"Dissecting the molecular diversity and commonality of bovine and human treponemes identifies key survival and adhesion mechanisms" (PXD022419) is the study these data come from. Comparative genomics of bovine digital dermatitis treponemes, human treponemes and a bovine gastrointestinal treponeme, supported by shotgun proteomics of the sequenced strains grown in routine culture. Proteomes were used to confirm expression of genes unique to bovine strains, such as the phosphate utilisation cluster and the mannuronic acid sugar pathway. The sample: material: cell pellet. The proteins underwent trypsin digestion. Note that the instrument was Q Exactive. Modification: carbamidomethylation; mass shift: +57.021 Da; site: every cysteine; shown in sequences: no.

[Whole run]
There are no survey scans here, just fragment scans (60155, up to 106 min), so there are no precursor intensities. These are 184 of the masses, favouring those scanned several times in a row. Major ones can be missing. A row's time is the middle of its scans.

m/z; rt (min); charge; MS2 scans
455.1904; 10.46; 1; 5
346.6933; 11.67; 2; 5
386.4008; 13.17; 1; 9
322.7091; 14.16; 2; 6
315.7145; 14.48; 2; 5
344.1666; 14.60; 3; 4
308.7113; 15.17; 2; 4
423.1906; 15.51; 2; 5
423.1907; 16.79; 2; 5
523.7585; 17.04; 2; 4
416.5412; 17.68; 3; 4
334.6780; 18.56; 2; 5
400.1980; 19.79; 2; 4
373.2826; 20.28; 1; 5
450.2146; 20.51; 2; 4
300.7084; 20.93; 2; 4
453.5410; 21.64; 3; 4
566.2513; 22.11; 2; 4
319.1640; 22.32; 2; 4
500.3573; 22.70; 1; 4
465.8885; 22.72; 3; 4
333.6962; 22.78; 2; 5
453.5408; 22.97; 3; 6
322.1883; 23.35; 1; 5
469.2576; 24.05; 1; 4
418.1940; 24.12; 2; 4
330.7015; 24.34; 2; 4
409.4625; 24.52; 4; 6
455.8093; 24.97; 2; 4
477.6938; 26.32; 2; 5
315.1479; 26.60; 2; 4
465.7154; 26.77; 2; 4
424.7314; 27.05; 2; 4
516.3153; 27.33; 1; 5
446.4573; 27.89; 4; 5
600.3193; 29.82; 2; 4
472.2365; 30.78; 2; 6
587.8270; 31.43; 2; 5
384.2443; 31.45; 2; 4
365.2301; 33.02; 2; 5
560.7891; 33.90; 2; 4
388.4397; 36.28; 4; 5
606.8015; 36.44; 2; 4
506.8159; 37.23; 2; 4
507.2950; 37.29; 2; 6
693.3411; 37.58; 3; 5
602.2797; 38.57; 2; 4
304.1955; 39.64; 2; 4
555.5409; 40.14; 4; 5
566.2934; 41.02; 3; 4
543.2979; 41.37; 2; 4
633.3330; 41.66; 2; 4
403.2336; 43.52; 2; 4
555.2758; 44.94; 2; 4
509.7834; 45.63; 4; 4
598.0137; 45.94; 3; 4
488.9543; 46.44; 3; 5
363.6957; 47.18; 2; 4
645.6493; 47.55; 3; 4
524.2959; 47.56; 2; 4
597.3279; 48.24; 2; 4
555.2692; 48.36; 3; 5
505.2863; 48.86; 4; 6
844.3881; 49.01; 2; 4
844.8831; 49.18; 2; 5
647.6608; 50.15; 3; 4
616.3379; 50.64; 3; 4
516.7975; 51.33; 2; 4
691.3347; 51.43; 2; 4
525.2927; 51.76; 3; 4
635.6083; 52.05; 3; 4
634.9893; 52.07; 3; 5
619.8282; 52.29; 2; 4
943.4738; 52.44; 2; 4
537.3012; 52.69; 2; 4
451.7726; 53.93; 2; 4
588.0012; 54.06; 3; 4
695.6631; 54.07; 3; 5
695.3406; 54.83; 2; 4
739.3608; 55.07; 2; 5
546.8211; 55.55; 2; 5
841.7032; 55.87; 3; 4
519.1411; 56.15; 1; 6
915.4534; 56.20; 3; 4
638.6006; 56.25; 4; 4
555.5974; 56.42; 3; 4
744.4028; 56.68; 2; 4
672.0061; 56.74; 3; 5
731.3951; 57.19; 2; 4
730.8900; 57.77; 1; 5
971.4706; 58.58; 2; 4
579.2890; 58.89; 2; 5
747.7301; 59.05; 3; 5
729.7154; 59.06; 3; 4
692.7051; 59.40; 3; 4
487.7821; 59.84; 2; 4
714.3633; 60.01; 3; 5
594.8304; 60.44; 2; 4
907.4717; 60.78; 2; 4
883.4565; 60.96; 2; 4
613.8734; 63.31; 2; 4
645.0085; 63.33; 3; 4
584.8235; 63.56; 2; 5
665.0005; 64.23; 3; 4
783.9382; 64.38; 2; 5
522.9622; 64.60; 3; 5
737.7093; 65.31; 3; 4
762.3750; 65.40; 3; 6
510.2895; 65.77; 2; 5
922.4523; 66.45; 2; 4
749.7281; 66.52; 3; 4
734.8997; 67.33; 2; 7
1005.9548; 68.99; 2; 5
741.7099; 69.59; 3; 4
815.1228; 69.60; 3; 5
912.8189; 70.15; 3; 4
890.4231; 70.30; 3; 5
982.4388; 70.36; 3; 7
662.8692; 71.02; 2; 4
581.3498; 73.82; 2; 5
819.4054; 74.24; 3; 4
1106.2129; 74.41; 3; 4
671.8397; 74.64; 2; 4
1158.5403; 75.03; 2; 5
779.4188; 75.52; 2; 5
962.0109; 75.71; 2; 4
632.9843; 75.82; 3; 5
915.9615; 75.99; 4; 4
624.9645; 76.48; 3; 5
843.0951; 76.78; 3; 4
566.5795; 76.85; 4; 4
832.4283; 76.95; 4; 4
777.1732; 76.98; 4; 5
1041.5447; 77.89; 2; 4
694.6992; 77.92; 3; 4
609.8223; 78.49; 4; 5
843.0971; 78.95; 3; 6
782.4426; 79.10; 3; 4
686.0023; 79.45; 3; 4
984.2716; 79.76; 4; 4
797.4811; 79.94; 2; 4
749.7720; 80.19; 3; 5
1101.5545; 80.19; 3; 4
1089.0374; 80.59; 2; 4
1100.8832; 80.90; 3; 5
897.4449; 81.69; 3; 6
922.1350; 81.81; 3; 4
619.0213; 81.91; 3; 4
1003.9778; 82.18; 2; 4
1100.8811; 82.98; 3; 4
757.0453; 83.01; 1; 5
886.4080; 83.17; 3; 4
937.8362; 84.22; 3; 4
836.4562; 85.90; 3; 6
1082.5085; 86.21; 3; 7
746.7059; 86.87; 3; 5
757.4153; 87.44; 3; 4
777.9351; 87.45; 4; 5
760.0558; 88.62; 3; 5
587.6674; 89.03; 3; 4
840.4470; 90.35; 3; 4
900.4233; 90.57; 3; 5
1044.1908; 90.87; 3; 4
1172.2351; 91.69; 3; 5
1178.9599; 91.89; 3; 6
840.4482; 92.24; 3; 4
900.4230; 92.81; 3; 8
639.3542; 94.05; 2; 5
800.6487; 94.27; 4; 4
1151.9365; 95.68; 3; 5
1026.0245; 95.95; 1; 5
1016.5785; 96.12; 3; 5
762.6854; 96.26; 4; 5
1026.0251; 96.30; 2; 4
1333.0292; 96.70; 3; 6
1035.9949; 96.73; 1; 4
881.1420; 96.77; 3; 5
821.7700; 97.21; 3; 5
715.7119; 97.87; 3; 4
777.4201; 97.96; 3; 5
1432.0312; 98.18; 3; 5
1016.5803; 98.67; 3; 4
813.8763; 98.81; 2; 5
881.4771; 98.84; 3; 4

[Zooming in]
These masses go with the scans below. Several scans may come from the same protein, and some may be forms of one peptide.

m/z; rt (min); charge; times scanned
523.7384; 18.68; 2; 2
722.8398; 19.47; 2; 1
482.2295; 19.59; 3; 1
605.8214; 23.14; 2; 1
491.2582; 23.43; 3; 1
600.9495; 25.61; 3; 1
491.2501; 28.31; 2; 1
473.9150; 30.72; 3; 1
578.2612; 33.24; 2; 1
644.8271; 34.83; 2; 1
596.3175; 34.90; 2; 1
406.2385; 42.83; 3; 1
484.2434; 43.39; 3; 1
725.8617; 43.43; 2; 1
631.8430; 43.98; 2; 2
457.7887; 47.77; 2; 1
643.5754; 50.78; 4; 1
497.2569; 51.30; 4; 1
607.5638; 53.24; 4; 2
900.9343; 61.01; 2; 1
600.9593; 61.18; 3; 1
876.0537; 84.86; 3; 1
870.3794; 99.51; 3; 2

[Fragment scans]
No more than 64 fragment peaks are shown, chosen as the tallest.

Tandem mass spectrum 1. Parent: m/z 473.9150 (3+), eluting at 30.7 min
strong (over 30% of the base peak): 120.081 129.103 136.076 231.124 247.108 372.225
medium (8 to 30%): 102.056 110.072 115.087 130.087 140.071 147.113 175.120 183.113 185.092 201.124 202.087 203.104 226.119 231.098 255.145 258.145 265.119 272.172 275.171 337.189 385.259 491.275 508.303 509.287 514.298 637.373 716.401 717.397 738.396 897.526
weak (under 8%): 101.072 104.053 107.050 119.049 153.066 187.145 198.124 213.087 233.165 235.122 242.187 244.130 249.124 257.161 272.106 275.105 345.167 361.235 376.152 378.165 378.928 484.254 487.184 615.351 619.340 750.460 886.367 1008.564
Matched peaks: 147.11 = y1 +K, 275.17 = y2 +Q, 372.23 = y3 +P, 509.29 = y4 +H, 255.15 = y4^2+, 637.37 = y5 +K, 750.46 = y6 +L, 897.53 = y7 +F, 129.10 = y1-H2O, 130.09 = y1-NH3, 257.16 = y2-H2O, 258.15 = y2-NH3, 491.28 = y4-H2O, 1008.56 = y8-H2O, 275.11 = b2-H2O, 376.15 = b3-H2O, 102.06 = a1, 265.12 = a2, 378.17 = internal-TEF, 101.07 = imm. Q, 110.07 = imm. H, 120.08 = imm. F, 136.08 = imm. Y
Interpretation: EYTEFLKHPQK
P(correct): 98%
Not ruled out: none in contention
From: Lipoprotein (TPHV1_20210, A0A0B7GT70, Treponema phagedenis)

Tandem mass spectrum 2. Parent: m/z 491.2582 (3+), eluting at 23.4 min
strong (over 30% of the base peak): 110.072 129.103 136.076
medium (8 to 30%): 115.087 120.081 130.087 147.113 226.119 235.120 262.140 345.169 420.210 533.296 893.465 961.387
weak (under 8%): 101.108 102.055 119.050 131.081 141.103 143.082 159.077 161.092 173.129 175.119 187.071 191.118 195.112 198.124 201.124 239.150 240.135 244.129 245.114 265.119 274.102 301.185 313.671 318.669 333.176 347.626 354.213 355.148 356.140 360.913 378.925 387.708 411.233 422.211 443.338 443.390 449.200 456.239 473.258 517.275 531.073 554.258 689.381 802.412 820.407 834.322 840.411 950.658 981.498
Matched peaks: 147.11 = y1 +K, 262.14 = y2 +D, 333.18 = y3 +A, 420.21 = y4 +S, 533.30 = y5 +I, 689.38 = y7 +GV, 981.50 = y9 +YE, 235.12 = b2 +HP, 840.41 = b7, 129.10 = y1-H2O, 130.09 = y1-NH3, 244.13 = y2-H2O, 245.11 = y2-NH3, 345.17 = b3-H2O, 473.26 = b4-H2O, 318.67 = b5-H2O^2+, 131.08 = internal-SA-CO, 159.08 = internal-SA, 173.13 = internal-IS-CO, 187.07 = internal-EG, 198.12 = internal-PQ-CO, 201.12 = internal-IS, 226.12 = internal-PQ, 274.10 = internal-SAD, 354.21 = internal-PQK, 517.28 = internal-PQKY, 101.11 = imm. K, 102.06 = imm. E, 110.07 = imm. H, 136.08 = imm. Y
Interpretation: HPQKYEGVISADK
P(correct): 99%
Not ruled out: none in contention
From: Lipoprotein (TPHV1_20210, A0A0B7GT70, Treponema phagedenis)

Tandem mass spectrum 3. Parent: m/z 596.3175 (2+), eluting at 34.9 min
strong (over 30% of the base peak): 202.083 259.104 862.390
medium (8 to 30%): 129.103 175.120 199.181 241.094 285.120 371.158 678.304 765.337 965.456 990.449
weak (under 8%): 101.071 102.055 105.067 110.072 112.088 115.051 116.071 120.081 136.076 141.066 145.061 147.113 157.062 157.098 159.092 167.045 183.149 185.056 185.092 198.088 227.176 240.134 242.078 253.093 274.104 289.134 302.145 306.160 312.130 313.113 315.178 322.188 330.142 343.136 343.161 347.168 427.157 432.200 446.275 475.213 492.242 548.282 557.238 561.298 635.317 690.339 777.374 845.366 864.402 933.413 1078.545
Matched peaks: 175.12 = y1 +R, 446.28 = y4 +SAL, 561.30 = y5 +D, 690.34 = y6 +E, 777.37 = y7 +S, 864.40 = y8 +S, 965.46 = y9 +T, 1078.55 = y10 +L, 227.18 = b2 +LL, 199.18 = a2, 102.06 = imm. E, 112.09 = imm. R-NH3
Interpretation: LLTSSEDSALR
P(correct): 99%
Not ruled out: none in contention
From: Radical SAM domain protein (TPHV1_50093, A0A0B7GWE4, Treponema phagedenis)
Another precursor seems to contribute: SNGAPSGEWMR (2+), giving 202.08 = b2, 259.10 = b3, 306.16 = y2, 330.14 = b4, 492.24 = y3, 678.30 = y5, 765.34 = y6, 862.39 = y7, 990.45 = y9

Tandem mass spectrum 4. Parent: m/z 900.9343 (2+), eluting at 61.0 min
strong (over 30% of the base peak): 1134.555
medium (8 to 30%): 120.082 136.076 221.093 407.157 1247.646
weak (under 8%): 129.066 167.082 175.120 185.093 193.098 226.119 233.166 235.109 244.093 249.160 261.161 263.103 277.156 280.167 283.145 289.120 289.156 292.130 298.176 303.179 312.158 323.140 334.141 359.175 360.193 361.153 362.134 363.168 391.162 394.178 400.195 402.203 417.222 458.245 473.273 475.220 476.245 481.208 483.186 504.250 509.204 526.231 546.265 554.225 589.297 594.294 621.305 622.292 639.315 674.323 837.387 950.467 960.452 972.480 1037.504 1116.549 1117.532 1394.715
Matched peaks: 175.12 = y1 +R, 303.18 = y2 +Q, 417.22 = y3 +N, 546.27 = y4 +E, 674.32 = y5 +Q, 837.39 = y6 +Y, 950.47 = y7 +L, 1037.50 = y8 +S, 1134.56 = y9 +P, 1247.65 = y10 +L, 1394.72 = y11 +F, 221.09 = b2 +YG, 292.13 = b3 +A, 407.16 = b4 +D, 554.23 = b5 +F, 400.20 = y3-NH3, 1116.55 = y9-H2O, 1117.53 = y9-NH3, 193.10 = a2, 526.23 = a5, 129.07 = internal-GA, 167.08 = internal-PS-H2O, 185.09 = internal-PS, 233.17 = internal-FL-CO, 235.11 = internal-DF-CO, 244.09 = internal-EN, 249.16 = internal-LY-CO, 261.16 = internal-FL, 263.10 = internal-DF, 277.16 = internal-LY, 280.17 = internal-LPS-H2O, 298.18 = internal-LPS, 334.14 = internal-ADF, 391.16 = internal-GADF, 589.30 = internal-PSLYQ, 120.08 = imm. F, 136.08 = imm. Y
Interpretation: YGADFLPSLYQENQR
P(correct): 99%
Not ruled out: none in contention
From: Lipoprotein (TPHV1_20210, A0A0B7GT70, Treponema phagedenis)

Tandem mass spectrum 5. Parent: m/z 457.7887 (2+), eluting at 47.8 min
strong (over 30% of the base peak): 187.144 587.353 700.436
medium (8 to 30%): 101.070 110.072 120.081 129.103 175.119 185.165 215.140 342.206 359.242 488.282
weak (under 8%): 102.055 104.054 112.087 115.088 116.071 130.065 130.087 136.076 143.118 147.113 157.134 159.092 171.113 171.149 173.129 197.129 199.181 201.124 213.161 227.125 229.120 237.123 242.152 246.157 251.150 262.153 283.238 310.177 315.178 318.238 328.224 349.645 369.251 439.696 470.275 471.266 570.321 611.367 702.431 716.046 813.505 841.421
Matched peaks: 175.12 = y1 +R, 246.16 = y2 +A, 359.24 = y3 +L, 488.28 = y4 +E, 587.35 = y5 +V, 700.44 = y6 +I, 215.14 = b2 +TL, 328.22 = b3 +I, 470.28 = y4-H2O, 570.32 = y5-NH3, 342.21 = y6-NH3^2+, 197.13 = b2-H2O, 187.14 = a2, 185.17 = internal-IV-CO, 201.12 = internal-VE-CO, 213.16 = internal-IV, 229.12 = internal-VE, 102.06 = imm. E, 112.09 = imm. R-NH3
Interpretation: TLIVELAR
P(correct): 99%
Not ruled out: none in contention
From: DUF192 domain-containing protein (FUT82_03985, A0A0B7GUU3, Treponema phagedenis)

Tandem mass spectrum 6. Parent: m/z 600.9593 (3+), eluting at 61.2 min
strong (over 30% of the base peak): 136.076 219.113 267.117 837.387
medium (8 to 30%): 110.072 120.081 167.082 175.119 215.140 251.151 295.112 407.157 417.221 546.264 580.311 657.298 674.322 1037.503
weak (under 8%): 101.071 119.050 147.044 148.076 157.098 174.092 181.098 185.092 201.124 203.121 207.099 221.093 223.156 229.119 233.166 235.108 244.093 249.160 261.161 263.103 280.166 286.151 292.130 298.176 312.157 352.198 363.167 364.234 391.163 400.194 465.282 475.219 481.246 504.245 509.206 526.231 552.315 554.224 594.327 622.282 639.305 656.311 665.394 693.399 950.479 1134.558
Same neutral mass as scan 4, in a different charge state and at about the same time. The peaks in common include scan 4's y1, y3, y4, y5, y6, y7, y8 and y9.
Matched peaks: 175.12 = y1 +R, 417.22 = y3 +NQ, 546.26 = y4 +E, 674.32 = y5 +Q, 837.39 = y6 +Y, 950.48 = y7 +L, 1037.50 = y8 +S, 1134.56 = y9 +P, 221.09 = b2 +YG, 292.13 = b3 +A, 407.16 = b4 +D, 554.22 = b5 +F, 286.15 = y2-NH3, 400.19 = y3-NH3, 656.31 = y5-H2O, 657.30 = y5-NH3, 526.23 = a5, 157.10 = internal-PS-CO, 167.08 = internal-PS-H2O, 185.09 = internal-PS, 201.12 = internal-SL, 233.17 = internal-FL-CO, 235.11 = internal-DF-CO, 244.09 = internal-EN, 261.16 = internal-FL, 263.10 = internal-DF, 280.17 = internal-LPS-H2O, 298.18 = internal-LPS, 391.16 = internal-GADF, 101.07 = imm. Q, 120.08 = imm. F, 136.08 = imm. Y
Interpretation: YGADFLPSLYQENQR
P(correct): 99%
Not ruled out: none in contention
From: Lipoprotein (TPHV1_20210, A0A0B7GT70, Treponema phagedenis)

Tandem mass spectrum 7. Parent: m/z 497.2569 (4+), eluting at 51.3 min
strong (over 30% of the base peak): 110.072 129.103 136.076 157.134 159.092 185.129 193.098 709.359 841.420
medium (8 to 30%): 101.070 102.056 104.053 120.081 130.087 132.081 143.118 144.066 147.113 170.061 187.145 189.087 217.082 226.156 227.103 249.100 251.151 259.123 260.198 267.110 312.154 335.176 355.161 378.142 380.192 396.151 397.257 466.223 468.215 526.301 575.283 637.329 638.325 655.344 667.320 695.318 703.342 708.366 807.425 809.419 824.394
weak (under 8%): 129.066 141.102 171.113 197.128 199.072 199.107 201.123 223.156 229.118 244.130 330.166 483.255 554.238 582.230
Matched peaks: 147.11 = y1 +K, 260.20 = y2 +L, 397.26 = y3 +H, 526.30 = y4 +E, 655.34 = y5 +E, 841.42 = y6 +W, 575.28 = b5, 703.34 = b6 +Q, 129.10 = y1-H2O, 130.09 = y1-NH3, 637.33 = y5-H2O, 824.39 = y6-NH3, 193.10 = a2, 189.09 = internal-DT-CO, 199.07 = internal-DT-H2O, 199.11 = internal-PE-CO, 201.12 = internal-LD-CO, 217.08 = internal-DT, 223.16 = internal-HL-CO, 226.16 = internal-KP, 227.10 = internal-PE, 229.12 = internal-LD, 249.10 = internal-EH-H2O, 251.15 = internal-HL, 267.11 = internal-EH, 312.15 = internal-LDT-H2O, 330.17 = internal-LDT, 355.16 = internal-PEQ, 378.14 = internal-EEH-H2O, 380.19 = internal-EHL, 396.15 = internal-EEH, 483.26 = internal-KPEQ, 582.23 = internal-WEEH, 101.07 = imm. Q, 102.06 = imm. E, 110.07 = imm. H, 136.08 = imm. Y, 159.09 = imm. W
Interpretation: GYKPEQLDTLWEEHLK
P(correct): 99%
Not ruled out: none in contention
From: Lipoprotein (TPHV1_20210, A0A0B7GT70, Treponema phagedenis)

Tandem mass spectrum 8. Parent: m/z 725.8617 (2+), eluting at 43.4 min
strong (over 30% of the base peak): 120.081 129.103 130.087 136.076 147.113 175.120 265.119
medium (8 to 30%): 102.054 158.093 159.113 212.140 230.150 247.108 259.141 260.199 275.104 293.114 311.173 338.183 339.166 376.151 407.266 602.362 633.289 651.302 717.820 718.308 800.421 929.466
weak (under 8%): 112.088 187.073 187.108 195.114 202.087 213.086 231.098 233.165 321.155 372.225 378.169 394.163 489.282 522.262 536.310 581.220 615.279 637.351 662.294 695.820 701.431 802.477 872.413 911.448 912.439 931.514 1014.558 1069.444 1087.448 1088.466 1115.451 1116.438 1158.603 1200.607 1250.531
Matched peaks: 147.11 = y1 +K, 260.20 = y2 +L, 407.27 = y3 +F, 536.31 = y4 +E, 637.35 = y5 +T, 800.42 = y6 +Y, 929.47 = y7 +E, 1158.60 = y9 +TK, 293.11 = b2 +EY, 394.16 = b3 +T, 522.26 = b4 +K, 651.30 = b5 +E, 129.10 = y1-H2O, 130.09 = y1-NH3, 911.45 = y7-H2O, 912.44 = y7-NH3, 275.10 = b2-H2O, 376.15 = b3-H2O, 633.29 = b5-H2O, 102.05 = a1, 265.12 = a2, 212.14 = internal-TK-H2O, 213.09 = internal-TE-H2O, 230.15 = internal-TK, 231.10 = internal-TE, 378.17 = internal-TEF, 120.08 = imm. F, 136.08 = imm. Y
Interpretation: EYTKEYTEFLK
P(correct): 99%
Not ruled out: none in contention
From: Lipoprotein (TPHV1_20210, A0A0B7GT70, Treponema phagedenis)

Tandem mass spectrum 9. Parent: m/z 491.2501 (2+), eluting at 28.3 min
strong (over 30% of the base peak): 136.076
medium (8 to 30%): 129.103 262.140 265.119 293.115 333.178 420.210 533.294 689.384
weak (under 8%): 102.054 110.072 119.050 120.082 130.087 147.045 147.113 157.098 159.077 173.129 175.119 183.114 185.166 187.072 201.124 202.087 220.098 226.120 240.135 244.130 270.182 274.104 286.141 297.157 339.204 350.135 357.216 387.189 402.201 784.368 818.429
Against scan 2, the neutral mass is about 490.27 Da lighter. The peaks in common include scan 2's y1, y2, y3, y4, y5 and y7. Shifted by that mass: scan 2's b7 to 350.14 (b3 here).
Matched peaks: 147.11 = y1 +K, 262.14 = y2 +D, 333.18 = y3 +A, 420.21 = y4 +S, 533.29 = y5 +I, 689.38 = y7 +GV, 818.43 = y8 +E, 293.12 = b2 +YE, 350.14 = b3 +G, 129.10 = y1-H2O, 130.09 = y1-NH3, 244.13 = y2-H2O, 402.20 = y4-H2O, 265.12 = a2, 157.10 = internal-GV, 159.08 = internal-SA, 173.13 = internal-IS-CO, 183.11 = internal-IS-H2O, 187.07 = internal-EG, 201.12 = internal-IS, 270.18 = internal-GVI, 274.10 = internal-SAD, 286.14 = internal-EGV, 357.22 = internal-GVIS, 387.19 = internal-ISAD, 102.05 = imm. E, 136.08 = imm. Y
Interpretation: YEGVISADK
P(correct): 99%
Not ruled out: none in contention
From: Lipoprotein (TPHV1_20210, A0A0B7GT70, Treponema phagedenis)

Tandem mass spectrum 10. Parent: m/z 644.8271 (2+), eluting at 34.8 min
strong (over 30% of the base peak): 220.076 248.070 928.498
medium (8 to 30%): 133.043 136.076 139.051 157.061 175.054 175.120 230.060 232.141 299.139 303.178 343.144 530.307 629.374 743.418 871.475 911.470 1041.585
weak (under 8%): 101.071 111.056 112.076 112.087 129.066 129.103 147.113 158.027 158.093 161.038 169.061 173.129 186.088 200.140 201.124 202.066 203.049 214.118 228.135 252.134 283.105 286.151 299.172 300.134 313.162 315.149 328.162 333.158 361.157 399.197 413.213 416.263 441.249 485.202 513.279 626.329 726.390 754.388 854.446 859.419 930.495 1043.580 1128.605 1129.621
Matched peaks: 175.12 = y1 +R, 232.14 = y2 +G, 303.18 = y3 +A, 416.26 = y4 +I, 530.31 = y5 +N, 629.37 = y6 +V, 743.42 = y7 +N, 871.48 = y8 +Q, 928.50 = y9 +G, 1041.59 = y10 +I, 248.07 = b2 +CS, 361.16 = b3 +I, 158.09 = y1-NH3, 286.15 = y3-NH3, 513.28 = y5-NH3, 726.39 = y7-NH3, 854.45 = y8-NH3, 911.47 = y9-NH3, 230.06 = b2-H2O, 343.14 = b3-H2O, 133.04 = a1, 220.08 = a2, 333.16 = a3, 129.07 = internal-AG, 173.13 = internal-SI-CO, 186.09 = internal-GQ, 200.14 = internal-NI-CO, 201.12 = internal-SI, 214.12 = internal-NV, 228.14 = internal-NI, 299.17 = internal-IGQ, 300.13 = internal-GQN, 328.16 = internal-NVN, 399.20 = internal-GQNV, 413.21 = internal-IGQN, 441.25 = internal-NVNI, 101.07 = imm. Q, 112.09 = imm. R-NH3
Interpretation: CSIGQNVNIAGR
P(correct): 99%
Not ruled out: none in contention
From: N-acetyltransferase (wbpD, A0A0B7GTW9, Treponema phagedenis)

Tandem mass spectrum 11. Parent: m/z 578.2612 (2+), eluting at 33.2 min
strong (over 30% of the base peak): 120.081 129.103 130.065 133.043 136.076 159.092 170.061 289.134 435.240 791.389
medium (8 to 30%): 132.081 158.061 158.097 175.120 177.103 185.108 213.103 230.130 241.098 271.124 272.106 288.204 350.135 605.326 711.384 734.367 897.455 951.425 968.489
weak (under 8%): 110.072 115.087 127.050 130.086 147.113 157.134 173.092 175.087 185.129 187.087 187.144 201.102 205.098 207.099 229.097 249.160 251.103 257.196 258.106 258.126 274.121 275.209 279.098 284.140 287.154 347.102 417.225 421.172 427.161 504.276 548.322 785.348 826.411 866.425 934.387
Matched peaks: 175.12 = y1 +R, 288.20 = y2 +L, 504.28 = y4 +SE, 605.33 = y5 +T, 734.37 = y6 +E, 791.39 = y7 +G, 951.43 = y8 +C, 205.10 = b2 +GF, 934.39 = y8-NH3, 187.09 = b2-H2O, 177.10 = a2, 347.10 = internal-CGE, 120.08 = imm. F, 133.04 = imm. C(cam)
Interpretation: GFCGETSELR
P(correct): 99%
Not ruled out: none in contention
From: Radical SAM domain protein (TPHV1_50093, A0A0B7GWE4, Treponema phagedenis)
Another precursor seems to contribute: WAADYICKK (2+), giving 147.11 = y1, 258.13 = b2, 275.21 = y2, 435.24 = y3, 548.32 = y4, 711.38 = y5, 826.41 = y6, 897.46 = y7, 968.49 = y8

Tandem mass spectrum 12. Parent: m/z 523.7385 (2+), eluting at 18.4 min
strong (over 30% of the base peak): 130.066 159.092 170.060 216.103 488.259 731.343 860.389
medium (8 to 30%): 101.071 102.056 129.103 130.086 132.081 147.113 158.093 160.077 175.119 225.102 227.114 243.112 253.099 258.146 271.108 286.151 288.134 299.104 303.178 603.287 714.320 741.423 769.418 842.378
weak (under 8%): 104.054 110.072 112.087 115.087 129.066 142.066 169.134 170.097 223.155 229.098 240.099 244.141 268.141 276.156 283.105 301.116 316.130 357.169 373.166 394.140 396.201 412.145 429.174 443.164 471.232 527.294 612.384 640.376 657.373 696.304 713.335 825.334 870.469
Matched peaks: 175.12 = y1 +R, 303.18 = y2 +Q, 488.26 = y4 +GQ, 603.29 = y5 +D, 731.34 = y6 +Q, 860.39 = y7 +E, 316.13 = b2 +WE, 158.09 = y1-NH3, 286.15 = y2-NH3, 471.23 = y4-NH3, 713.34 = y6-H2O, 714.32 = y6-NH3, 357.17 = y6-H2O^2+, 842.38 = y7-H2O, 288.13 = a2, 301.12 = internal-QDG, 429.17 = internal-QDGQ, 101.07 = imm. Q, 102.06 = imm. E, 112.09 = imm. R-NH3, 159.09 = imm. W
Interpretation: WEQDGQQR
P(correct): 99%
Not ruled out: none in contention
From: Single-stranded DNA-binding protein (ssb, A0A0B7GTN6, Treponema phagedenis)

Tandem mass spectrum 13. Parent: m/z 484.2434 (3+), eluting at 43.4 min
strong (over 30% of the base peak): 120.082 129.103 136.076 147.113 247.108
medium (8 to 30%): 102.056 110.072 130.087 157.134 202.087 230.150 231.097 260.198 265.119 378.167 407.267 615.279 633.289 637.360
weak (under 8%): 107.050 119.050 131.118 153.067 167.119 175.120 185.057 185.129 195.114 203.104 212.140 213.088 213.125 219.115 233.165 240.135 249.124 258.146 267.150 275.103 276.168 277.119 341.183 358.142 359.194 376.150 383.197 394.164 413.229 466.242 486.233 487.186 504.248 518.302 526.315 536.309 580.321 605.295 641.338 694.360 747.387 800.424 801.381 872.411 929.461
The same neutral mass as scan 8, at another charge and at about the same time. Recurring here: that scan's b3, y1, y2, y3, y4, y5, y6 and y7.
Matched peaks: 147.11 = y1 +K, 260.20 = y2 +L, 407.27 = y3 +F, 536.31 = y4 +E, 637.36 = y5 +T, 800.42 = y6 +Y, 929.46 = y7 +E, 394.16 = b3 +EYT, 129.10 = y1-H2O, 130.09 = y1-NH3, 518.30 = y4-H2O, 275.10 = b2-H2O, 376.15 = b3-H2O, 504.25 = b4-H2O, 633.29 = b5-H2O, 102.06 = a1, 265.12 = a2, 203.10 = internal-TE-CO, 212.14 = internal-TK-H2O, 213.09 = internal-TE-H2O, 230.15 = internal-TK, 231.10 = internal-TE, 240.14 = internal-KE-H2O, 249.12 = internal-EF-CO, 258.15 = internal-KE, 277.12 = internal-EF, 341.18 = internal-TKE-H2O, 359.19 = internal-TKE, 378.17 = internal-TEF, 120.08 = imm. F, 136.08 = imm. Y
Interpretation: EYTKEYTEFLK
P(correct): 99%
Not ruled out: none in contention
From: Lipoprotein (TPHV1_20210, A0A0B7GT70, Treponema phagedenis)
Another precursor seems to contribute: AIVQHAETVIACDIHTR (4+), giving 175.12 = y1, 185.13 = b2, 276.17 = y2, 413.23 = y3, 526.32 = y4, 641.34 = y5, 872.41 = y7

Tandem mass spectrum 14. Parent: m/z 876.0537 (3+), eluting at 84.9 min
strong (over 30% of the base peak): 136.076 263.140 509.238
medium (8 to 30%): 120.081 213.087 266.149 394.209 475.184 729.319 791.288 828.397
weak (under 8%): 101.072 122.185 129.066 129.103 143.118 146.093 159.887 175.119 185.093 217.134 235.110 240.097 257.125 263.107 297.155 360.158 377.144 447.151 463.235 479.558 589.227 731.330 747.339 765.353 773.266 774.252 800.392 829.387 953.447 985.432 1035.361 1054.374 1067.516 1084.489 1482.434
Matched peaks: 263.14 = y2 +PF, 257.13 = b2 +QQ, 765.35 = b7, 985.43 = b9 +YG, 240.10 = b2-NH3, 747.34 = b7-H2O, 101.07 = a1, 185.09 = internal-PD-CO, 213.09 = internal-PD, 266.15 = internal-PPA, 297.16 = internal-PAQ, 360.16 = internal-PDF, 377.14 = internal-FDN, 394.21 = internal-QPPA, 475.18 = internal-PDFD, 509.24 = internal-PPAQD, 589.23 = internal-PDFDN, 120.08 = imm. F, 136.08 = imm. Y
Interpretation: QQPPAQDYGVPDFDNSDFDNLPF
P(correct): 60%
Not ruled out: none in contention
From: Single-stranded DNA-binding protein (ssb, A0A0B7GTN6, Treponema phagedenis), if the peptide is right

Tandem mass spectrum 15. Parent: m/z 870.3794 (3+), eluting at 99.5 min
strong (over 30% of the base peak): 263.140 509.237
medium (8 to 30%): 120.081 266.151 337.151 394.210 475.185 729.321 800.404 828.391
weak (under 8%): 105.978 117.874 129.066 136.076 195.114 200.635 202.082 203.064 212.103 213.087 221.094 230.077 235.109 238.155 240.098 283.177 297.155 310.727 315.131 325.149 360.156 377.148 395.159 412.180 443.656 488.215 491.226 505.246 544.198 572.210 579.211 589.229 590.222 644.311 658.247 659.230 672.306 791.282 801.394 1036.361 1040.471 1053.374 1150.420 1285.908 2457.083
Matched peaks: 263.14 = y2 +PF, 240.10 = b2 +[-17.0265]-QQ, 337.15 = b3 +P, 505.25 = b5 +PA, 488.22 = b5-NH3, 212.10 = a2, 266.15 = internal-PPA, 297.16 = internal-PAQ, 315.13 = internal-AQD, 360.16 = internal-PDF, 377.15 = internal-FDN, 394.21 = internal-QPPA, 412.18 = internal-PAQD, 475.19 = internal-PDFD, 509.24 = internal-PPAQD, 589.23 = internal-PDFDN, 120.08 = imm. F, 136.08 = imm. Y
Interpretation: [-17.0265]-QQPPAQDYGVPDFDNSDFDNLPF
P(correct): 60%
Not ruled out: none in contention
From: Single-stranded DNA-binding protein (ssb, A0A0B7GTN6, Treponema phagedenis), if the peptide is right

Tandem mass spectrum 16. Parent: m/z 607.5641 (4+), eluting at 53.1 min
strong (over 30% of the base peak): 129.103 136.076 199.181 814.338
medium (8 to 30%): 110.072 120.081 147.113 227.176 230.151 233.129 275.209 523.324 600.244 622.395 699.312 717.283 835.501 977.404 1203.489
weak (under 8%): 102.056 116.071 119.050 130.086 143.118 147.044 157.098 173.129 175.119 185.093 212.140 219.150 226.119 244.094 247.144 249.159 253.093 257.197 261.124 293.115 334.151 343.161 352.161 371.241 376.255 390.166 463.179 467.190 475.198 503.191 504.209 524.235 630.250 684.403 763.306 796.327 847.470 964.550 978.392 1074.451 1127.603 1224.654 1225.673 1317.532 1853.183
Matched peaks: 147.11 = y1 +K, 275.21 = y2 +K, 376.26 = y3 +T, 523.32 = y4 +F, 622.40 = y5 +V, 835.50 = y7 +NV, 964.55 = y8 +E, 1127.60 = y9 +Y, 1224.65 = y10 +P, 227.18 = b2 +LI, 129.10 = y1-H2O, 130.09 = y1-NH3, 257.20 = y2-H2O, 199.18 = a2, 157.10 = internal-PS-CO, 185.09 = internal-PS, 212.14 = internal-TK-H2O, 219.15 = internal-VF-CO, 230.15 = internal-TK, 233.13 = internal-YP-CO, 244.09 = internal-EN, 247.14 = internal-VF, 253.09 = internal-DH, 261.12 = internal-YP, 293.12 = internal-YE, 343.16 = internal-ENV, 352.16 = internal-DHV, 390.17 = internal-PYE, 467.19 = internal-DHVD, 503.19 = internal-SYDH, 504.21 = internal-PYEN, 600.24 = internal-PSYDH, 699.31 = internal-PSYDHV, 102.06 = imm. E, 110.07 = imm. H, 120.08 = imm. F, 136.08 = imm. Y
Interpretation: LIYPSYDHVDPYENVVFTKK
P(correct): 99%
Not ruled out: none in contention
From: Lipoprotein (TPHV1_20210, A0A0B7GT70, Treponema phagedenis)

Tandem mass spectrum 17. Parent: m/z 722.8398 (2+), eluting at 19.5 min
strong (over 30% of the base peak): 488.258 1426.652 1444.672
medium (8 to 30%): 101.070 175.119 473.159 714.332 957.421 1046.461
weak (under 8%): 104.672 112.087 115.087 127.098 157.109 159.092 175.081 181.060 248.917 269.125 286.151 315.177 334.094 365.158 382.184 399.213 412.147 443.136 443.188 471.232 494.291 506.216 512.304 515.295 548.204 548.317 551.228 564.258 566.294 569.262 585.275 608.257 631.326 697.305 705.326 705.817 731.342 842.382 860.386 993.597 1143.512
Relative to scan 12, this peptide measures about 398.20 Da heavier. Recurring here: that scan's y1, y4, y6 and y7. Moved by the same mass: scan 12's b2 to 714.33 (b5 here).
Matched peaks: 175.12 = y1 +R, 488.26 = y4 +GQQ, 731.34 = y6 +QD, 860.39 = y7 +E, 1046.46 = y8 +W, 399.21 = b3 +QNR, 714.33 = b5 +WE, 842.38 = b6 +Q, 957.42 = b7 +D, 157.11 = y1-H2O, 286.15 = y2-NH3, 471.23 = y4-NH3, 585.28 = y5-H2O, 382.18 = b3-NH3, 697.31 = b5-NH3, 101.07 = a1, 1444.67 = precursor, 112.09 = imm. R-NH3, 159.09 = imm. W
Interpretation: QNRWEQDGQQR
P(correct): 99%
Not ruled out: none in contention
From: Single-stranded DNA-binding protein (ssb, A0A0B7GTN6, Treponema phagedenis)

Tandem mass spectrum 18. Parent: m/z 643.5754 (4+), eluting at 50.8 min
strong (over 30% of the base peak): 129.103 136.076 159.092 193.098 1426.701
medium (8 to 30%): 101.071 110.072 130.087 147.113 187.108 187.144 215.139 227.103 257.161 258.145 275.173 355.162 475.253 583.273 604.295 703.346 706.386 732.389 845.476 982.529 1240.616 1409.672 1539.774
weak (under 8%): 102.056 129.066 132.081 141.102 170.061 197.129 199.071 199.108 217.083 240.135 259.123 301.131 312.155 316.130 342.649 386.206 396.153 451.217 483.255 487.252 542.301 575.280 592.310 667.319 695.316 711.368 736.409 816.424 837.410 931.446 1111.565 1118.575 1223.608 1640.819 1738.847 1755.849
Against scan 7, the neutral mass is about 585.27 Da heavier. Shared peaks include that scan's b5, b6 and y1. Shifted by that mass: scan 7's y2 to 845.48 (y7 here), y3 to 982.53 (y8 here), y4 to 1111.57 (y9 here), y5 to 1240.62 (y10 here), y6 to 1426.70 (y11 here).
Matched peaks: 147.11 = y1 +K, 275.17 = y2 +Q, 475.25 = y4 +AE, 604.30 = y5 +E, 732.39 = y6 +K, 845.48 = y7 +L, 982.53 = y8 +H, 1111.57 = y9 +E, 1240.62 = y10 +E, 1426.70 = y11 +W, 1539.77 = y12 +L, 1640.82 = y13 +T, 1755.85 = y14 +D, 575.28 = b5, 703.35 = b6 +Q, 816.42 = b7 +L, 931.45 = b8 +D, 129.10 = y1-H2O, 130.09 = y1-NH3, 257.16 = y2-H2O, 258.15 = y2-NH3, 386.21 = y3-H2O, 483.26 = y8-NH3^2+, 1223.61 = y10-NH3, 1409.67 = y11-NH3, 1738.85 = y14-NH3, 193.10 = a2, 187.14 = internal-TL-CO, 197.13 = internal-TL-H2O, 199.07 = internal-DT-H2O, 199.11 = internal-PE-CO, 215.14 = internal-TL, 217.08 = internal-DT, 227.10 = internal-PE, 316.13 = internal-WE, 355.16 = internal-PEQ, 396.15 = internal-EEH, 583.27 = internal-PEQLD, 101.07 = imm. Q, 102.06 = imm. E, 110.07 = imm. H, 136.08 = imm. Y, 159.09 = imm. W
Interpretation: GYKPEQLDTLWEEHLKEAEQK
P(correct): 99%
Not ruled out: none in contention
From: Lipoprotein (TPHV1_20210, A0A0B7GT70, Treponema phagedenis)

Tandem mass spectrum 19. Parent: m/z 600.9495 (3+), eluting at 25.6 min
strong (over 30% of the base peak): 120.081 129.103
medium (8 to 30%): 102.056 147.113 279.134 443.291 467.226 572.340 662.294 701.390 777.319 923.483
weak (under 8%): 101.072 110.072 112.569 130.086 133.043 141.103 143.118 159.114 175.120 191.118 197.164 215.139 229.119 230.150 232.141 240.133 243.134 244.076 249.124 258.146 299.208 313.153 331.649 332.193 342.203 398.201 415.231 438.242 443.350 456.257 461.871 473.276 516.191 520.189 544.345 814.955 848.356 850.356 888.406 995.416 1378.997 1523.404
Matched peaks: no assignments
Interpretation: no peptide assigned

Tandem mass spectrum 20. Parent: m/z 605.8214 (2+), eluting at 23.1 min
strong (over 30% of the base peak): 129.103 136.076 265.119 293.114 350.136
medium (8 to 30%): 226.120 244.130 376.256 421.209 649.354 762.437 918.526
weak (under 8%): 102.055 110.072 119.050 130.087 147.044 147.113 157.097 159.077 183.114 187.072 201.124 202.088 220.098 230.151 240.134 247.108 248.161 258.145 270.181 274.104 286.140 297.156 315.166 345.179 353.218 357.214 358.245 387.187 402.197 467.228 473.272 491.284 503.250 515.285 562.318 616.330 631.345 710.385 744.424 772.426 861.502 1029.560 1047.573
Compared with scan 9, the neutral mass is about 229.14 Da heavier. Shared peaks include that scan's b2, b3 and y1. Shifted by that mass: scan 9's y2 to 491.28 (y4 here), y3 to 562.32 (y5 here), y4 to 649.35 (y6 here), y5 to 762.44 (y7 here), y7 to 918.53 (y9 here).
Matched peaks: 147.11 = y1 +K, 248.16 = y2 +T, 376.26 = y3 +K, 491.28 = y4 +D, 562.32 = y5 +A, 649.35 = y6 +S, 762.44 = y7 +I, 861.50 = y8 +V, 918.53 = y9 +G, 1047.57 = y10 +E, 293.11 = b2 +YE, 350.14 = b3 +G, 129.10 = y1-H2O, 130.09 = y1-NH3, 230.15 = y2-H2O, 358.25 = y3-H2O, 473.27 = y4-H2O, 631.35 = y6-H2O, 744.42 = y7-H2O, 1029.56 = y10-H2O, 515.29 = y10-H2O^2+, 265.12 = a2, 157.10 = internal-GV, 159.08 = internal-SA, 183.11 = internal-IS-H2O, 187.07 = internal-EG, 201.12 = internal-IS, 244.13 = internal-DK, 270.18 = internal-GVI, 274.10 = internal-SAD, 286.14 = internal-EGV, 315.17 = internal-ADK, 345.18 = internal-DKT, 357.21 = internal-GVIS, 387.19 = internal-ISAD, 402.20 = internal-SADK, 102.06 = imm. E, 136.08 = imm. Y
Interpretation: YEGVISADKTK
P(correct): 99%
Not ruled out: none in contention
From: Lipoprotein (TPHV1_20210, A0A0B7GT70, Treponema phagedenis)

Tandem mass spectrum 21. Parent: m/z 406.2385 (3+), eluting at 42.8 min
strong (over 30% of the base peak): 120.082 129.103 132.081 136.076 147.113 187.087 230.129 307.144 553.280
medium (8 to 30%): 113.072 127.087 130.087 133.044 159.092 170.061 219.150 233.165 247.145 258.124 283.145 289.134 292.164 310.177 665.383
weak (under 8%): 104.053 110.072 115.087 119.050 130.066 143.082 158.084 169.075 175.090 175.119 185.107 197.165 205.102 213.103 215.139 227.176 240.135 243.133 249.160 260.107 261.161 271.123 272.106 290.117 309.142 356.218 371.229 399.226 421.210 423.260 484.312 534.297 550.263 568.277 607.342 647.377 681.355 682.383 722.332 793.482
Matched peaks: 147.11 = y1 +K, 310.18 = y2 +Y, 423.26 = y3 +I, 665.38 = y5 +EI, 793.48 = y6 +K, 261.16 = b2 +IF, 681.36 = b5 +YKE, 129.10 = y1-H2O, 130.09 = y1-NH3, 292.16 = y2-H2O, 647.38 = y5-H2O, 233.17 = a2, 356.22 = internal-EII, 371.23 = internal-KEI, 421.21 = internal-YKE, 484.31 = internal-KEII, 568.28 = internal-FYKE, 120.08 = imm. F, 136.08 = imm. Y
Interpretation: IFYKEIIYK
P(correct): 99%
Not ruled out: none in contention
From: Lipoprotein (TPHV1_20210, A0A0B7GT70, Treponema phagedenis)

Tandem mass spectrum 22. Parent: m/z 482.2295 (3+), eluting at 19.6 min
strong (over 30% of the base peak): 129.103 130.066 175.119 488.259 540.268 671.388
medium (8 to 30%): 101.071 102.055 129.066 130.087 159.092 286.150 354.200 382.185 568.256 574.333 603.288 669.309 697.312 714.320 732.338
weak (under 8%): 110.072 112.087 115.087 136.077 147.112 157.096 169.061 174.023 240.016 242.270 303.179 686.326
Relative to scan 12, this peptide measures about 398.20 Da heavier. Shared peaks include that scan's y1, y2, y4 and y5.
Matched peaks: 175.12 = y1 +R, 303.18 = y2 +Q, 488.26 = y4 +GQ, 603.29 = y5 +D, 286.15 = y2-NH3, 382.19 = b3-NH3, 697.31 = b5-NH3, 101.07 = a1, 102.06 = imm. E, 112.09 = imm. R-NH3, 159.09 = imm. W
Interpretation: QNRWEQDGQQR
P(correct): 99%
Not ruled out: none in contention
From: Single-stranded DNA-binding protein (ssb, A0A0B7GTN6, Treponema phagedenis)

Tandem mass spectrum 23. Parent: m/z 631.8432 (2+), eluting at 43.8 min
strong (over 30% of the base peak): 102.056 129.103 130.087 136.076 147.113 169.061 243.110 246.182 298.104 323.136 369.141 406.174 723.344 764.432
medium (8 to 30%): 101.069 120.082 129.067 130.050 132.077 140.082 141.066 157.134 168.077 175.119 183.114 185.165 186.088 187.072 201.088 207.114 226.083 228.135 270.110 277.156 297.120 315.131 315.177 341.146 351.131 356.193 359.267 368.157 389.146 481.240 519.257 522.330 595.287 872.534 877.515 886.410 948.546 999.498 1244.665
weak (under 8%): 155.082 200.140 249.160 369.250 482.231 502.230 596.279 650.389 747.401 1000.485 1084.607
Matched peaks: 147.11 = y1 +K, 246.18 = y2 +V, 359.27 = y3 +L, 522.33 = y4 +Y, 650.39 = y5 +Q, 764.43 = y6 +N, 877.52 = y7 +L, 948.55 = y8 +A, 186.09 = b2 +QG, 315.13 = b3 +E, 129.10 = y1-H2O, 130.09 = y1-NH3, 747.40 = y6-NH3, 168.08 = b2-H2O, 169.06 = b2-NH3, 297.12 = b3-H2O, 298.10 = b3-NH3, 368.16 = b4-H2O, 369.14 = b4-NH3, 481.24 = b5-H2O, 482.23 = b5-NH3, 595.29 = b6-H2O, 723.34 = b7-H2O, 886.41 = b8-H2O, 999.50 = b9-H2O, 1000.49 = b9-NH3, 101.07 = a1, 187.07 = internal-GE, 200.14 = internal-LN-CO, 201.09 = internal-EA, 228.14 = internal-LN, 243.11 = internal-NQ, 249.16 = internal-YL-CO, 277.16 = internal-YL, 356.19 = internal-LNQ, 406.17 = internal-NQY, 519.26 = internal-LNQY, 102.06 = imm. E, 136.08 = imm. Y
Interpretation: QGEALNQYLVK
P(correct): 99%
Not ruled out: none in contention
From: Single-stranded DNA-binding protein (ssb, A0A0B7GTN6, Treponema phagedenis)

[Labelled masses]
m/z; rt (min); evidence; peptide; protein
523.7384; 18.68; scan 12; WEQDGQQR; ssb
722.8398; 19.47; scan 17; QNRWEQDGQQR; ssb
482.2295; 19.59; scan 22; QNRWEQDGQQR; ssb
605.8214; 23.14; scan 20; YEGVISADKTK; Lipoprotein (A0A0B7GT70)
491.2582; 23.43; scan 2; HPQKYEGVISADK; Lipoprotein (A0A0B7GT70)
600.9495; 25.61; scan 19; no label; -
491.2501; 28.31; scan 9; YEGVISADK; Lipoprotein (A0A0B7GT70)
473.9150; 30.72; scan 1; EYTEFLKHPQK; Lipoprotein (A0A0B7GT70)
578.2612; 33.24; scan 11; GFCGETSELR; Radical SAM domain protein (A0A0B7GWE4)
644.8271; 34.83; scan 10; CSIGQNVNIAGR; wbpD
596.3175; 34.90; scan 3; LLTSSEDSALR; Radical SAM domain protein (A0A0B7GWE4)
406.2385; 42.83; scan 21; IFYKEIIYK; Lipoprotein (A0A0B7GT70)
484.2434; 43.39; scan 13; EYTKEYTEFLK; Lipoprotein (A0A0B7GT70)
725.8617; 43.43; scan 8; EYTKEYTEFLK; Lipoprotein (A0A0B7GT70)
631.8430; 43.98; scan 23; QGEALNQYLVK; ssb
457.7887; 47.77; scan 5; TLIVELAR; DUF192 domain-containing protein (A0A0B7GUU3)
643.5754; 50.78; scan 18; GYKPEQLDTLWEEHLKEAEQK; Lipoprotein (A0A0B7GT70)
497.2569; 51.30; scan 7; GYKPEQLDTLWEEHLK; Lipoprotein (A0A0B7GT70)
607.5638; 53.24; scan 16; LIYPSYDHVDPYENVVFTKK; Lipoprotein (A0A0B7GT70)
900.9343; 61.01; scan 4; YGADFLPSLYQENQR; Lipoprotein (A0A0B7GT70)
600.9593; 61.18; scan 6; YGADFLPSLYQENQR; Lipoprotein (A0A0B7GT70)
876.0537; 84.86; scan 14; QQPPAQDYGVPDFDNSDFDNLPF (uncertain); ssb, if the peptide is right
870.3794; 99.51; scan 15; [-17.0265]-QQPPAQDYGVPDFDNSDFDNLPF (uncertain); ssb, if the peptide is right

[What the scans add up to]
- Scans 1, 2, 4, 6, 7, 8, 9, 13, 16, 18, 20 and 21: 10 peptides of Lipoprotein (TPHV1_20210, A0A0B7GT70, Treponema phagedenis). These scans cover residues 141-149, 155-216 and 222-241 of its 242 residues.
- Scans 3 and 11: 2 peptides of Radical SAM domain protein (TPHV1_50093, A0A0B7GWE4, Treponema phagedenis). These scans cover residues 28-37 and 270-280 of its 332 residues.
- Scans 12, 17, 22 and 23: 3 peptides of Single-stranded DNA-binding protein (ssb, A0A0B7GTN6, Treponema phagedenis). These scans cover residues 60-70 and 82-92 of its 158 residues. Scans 14 and 15 may belong here too.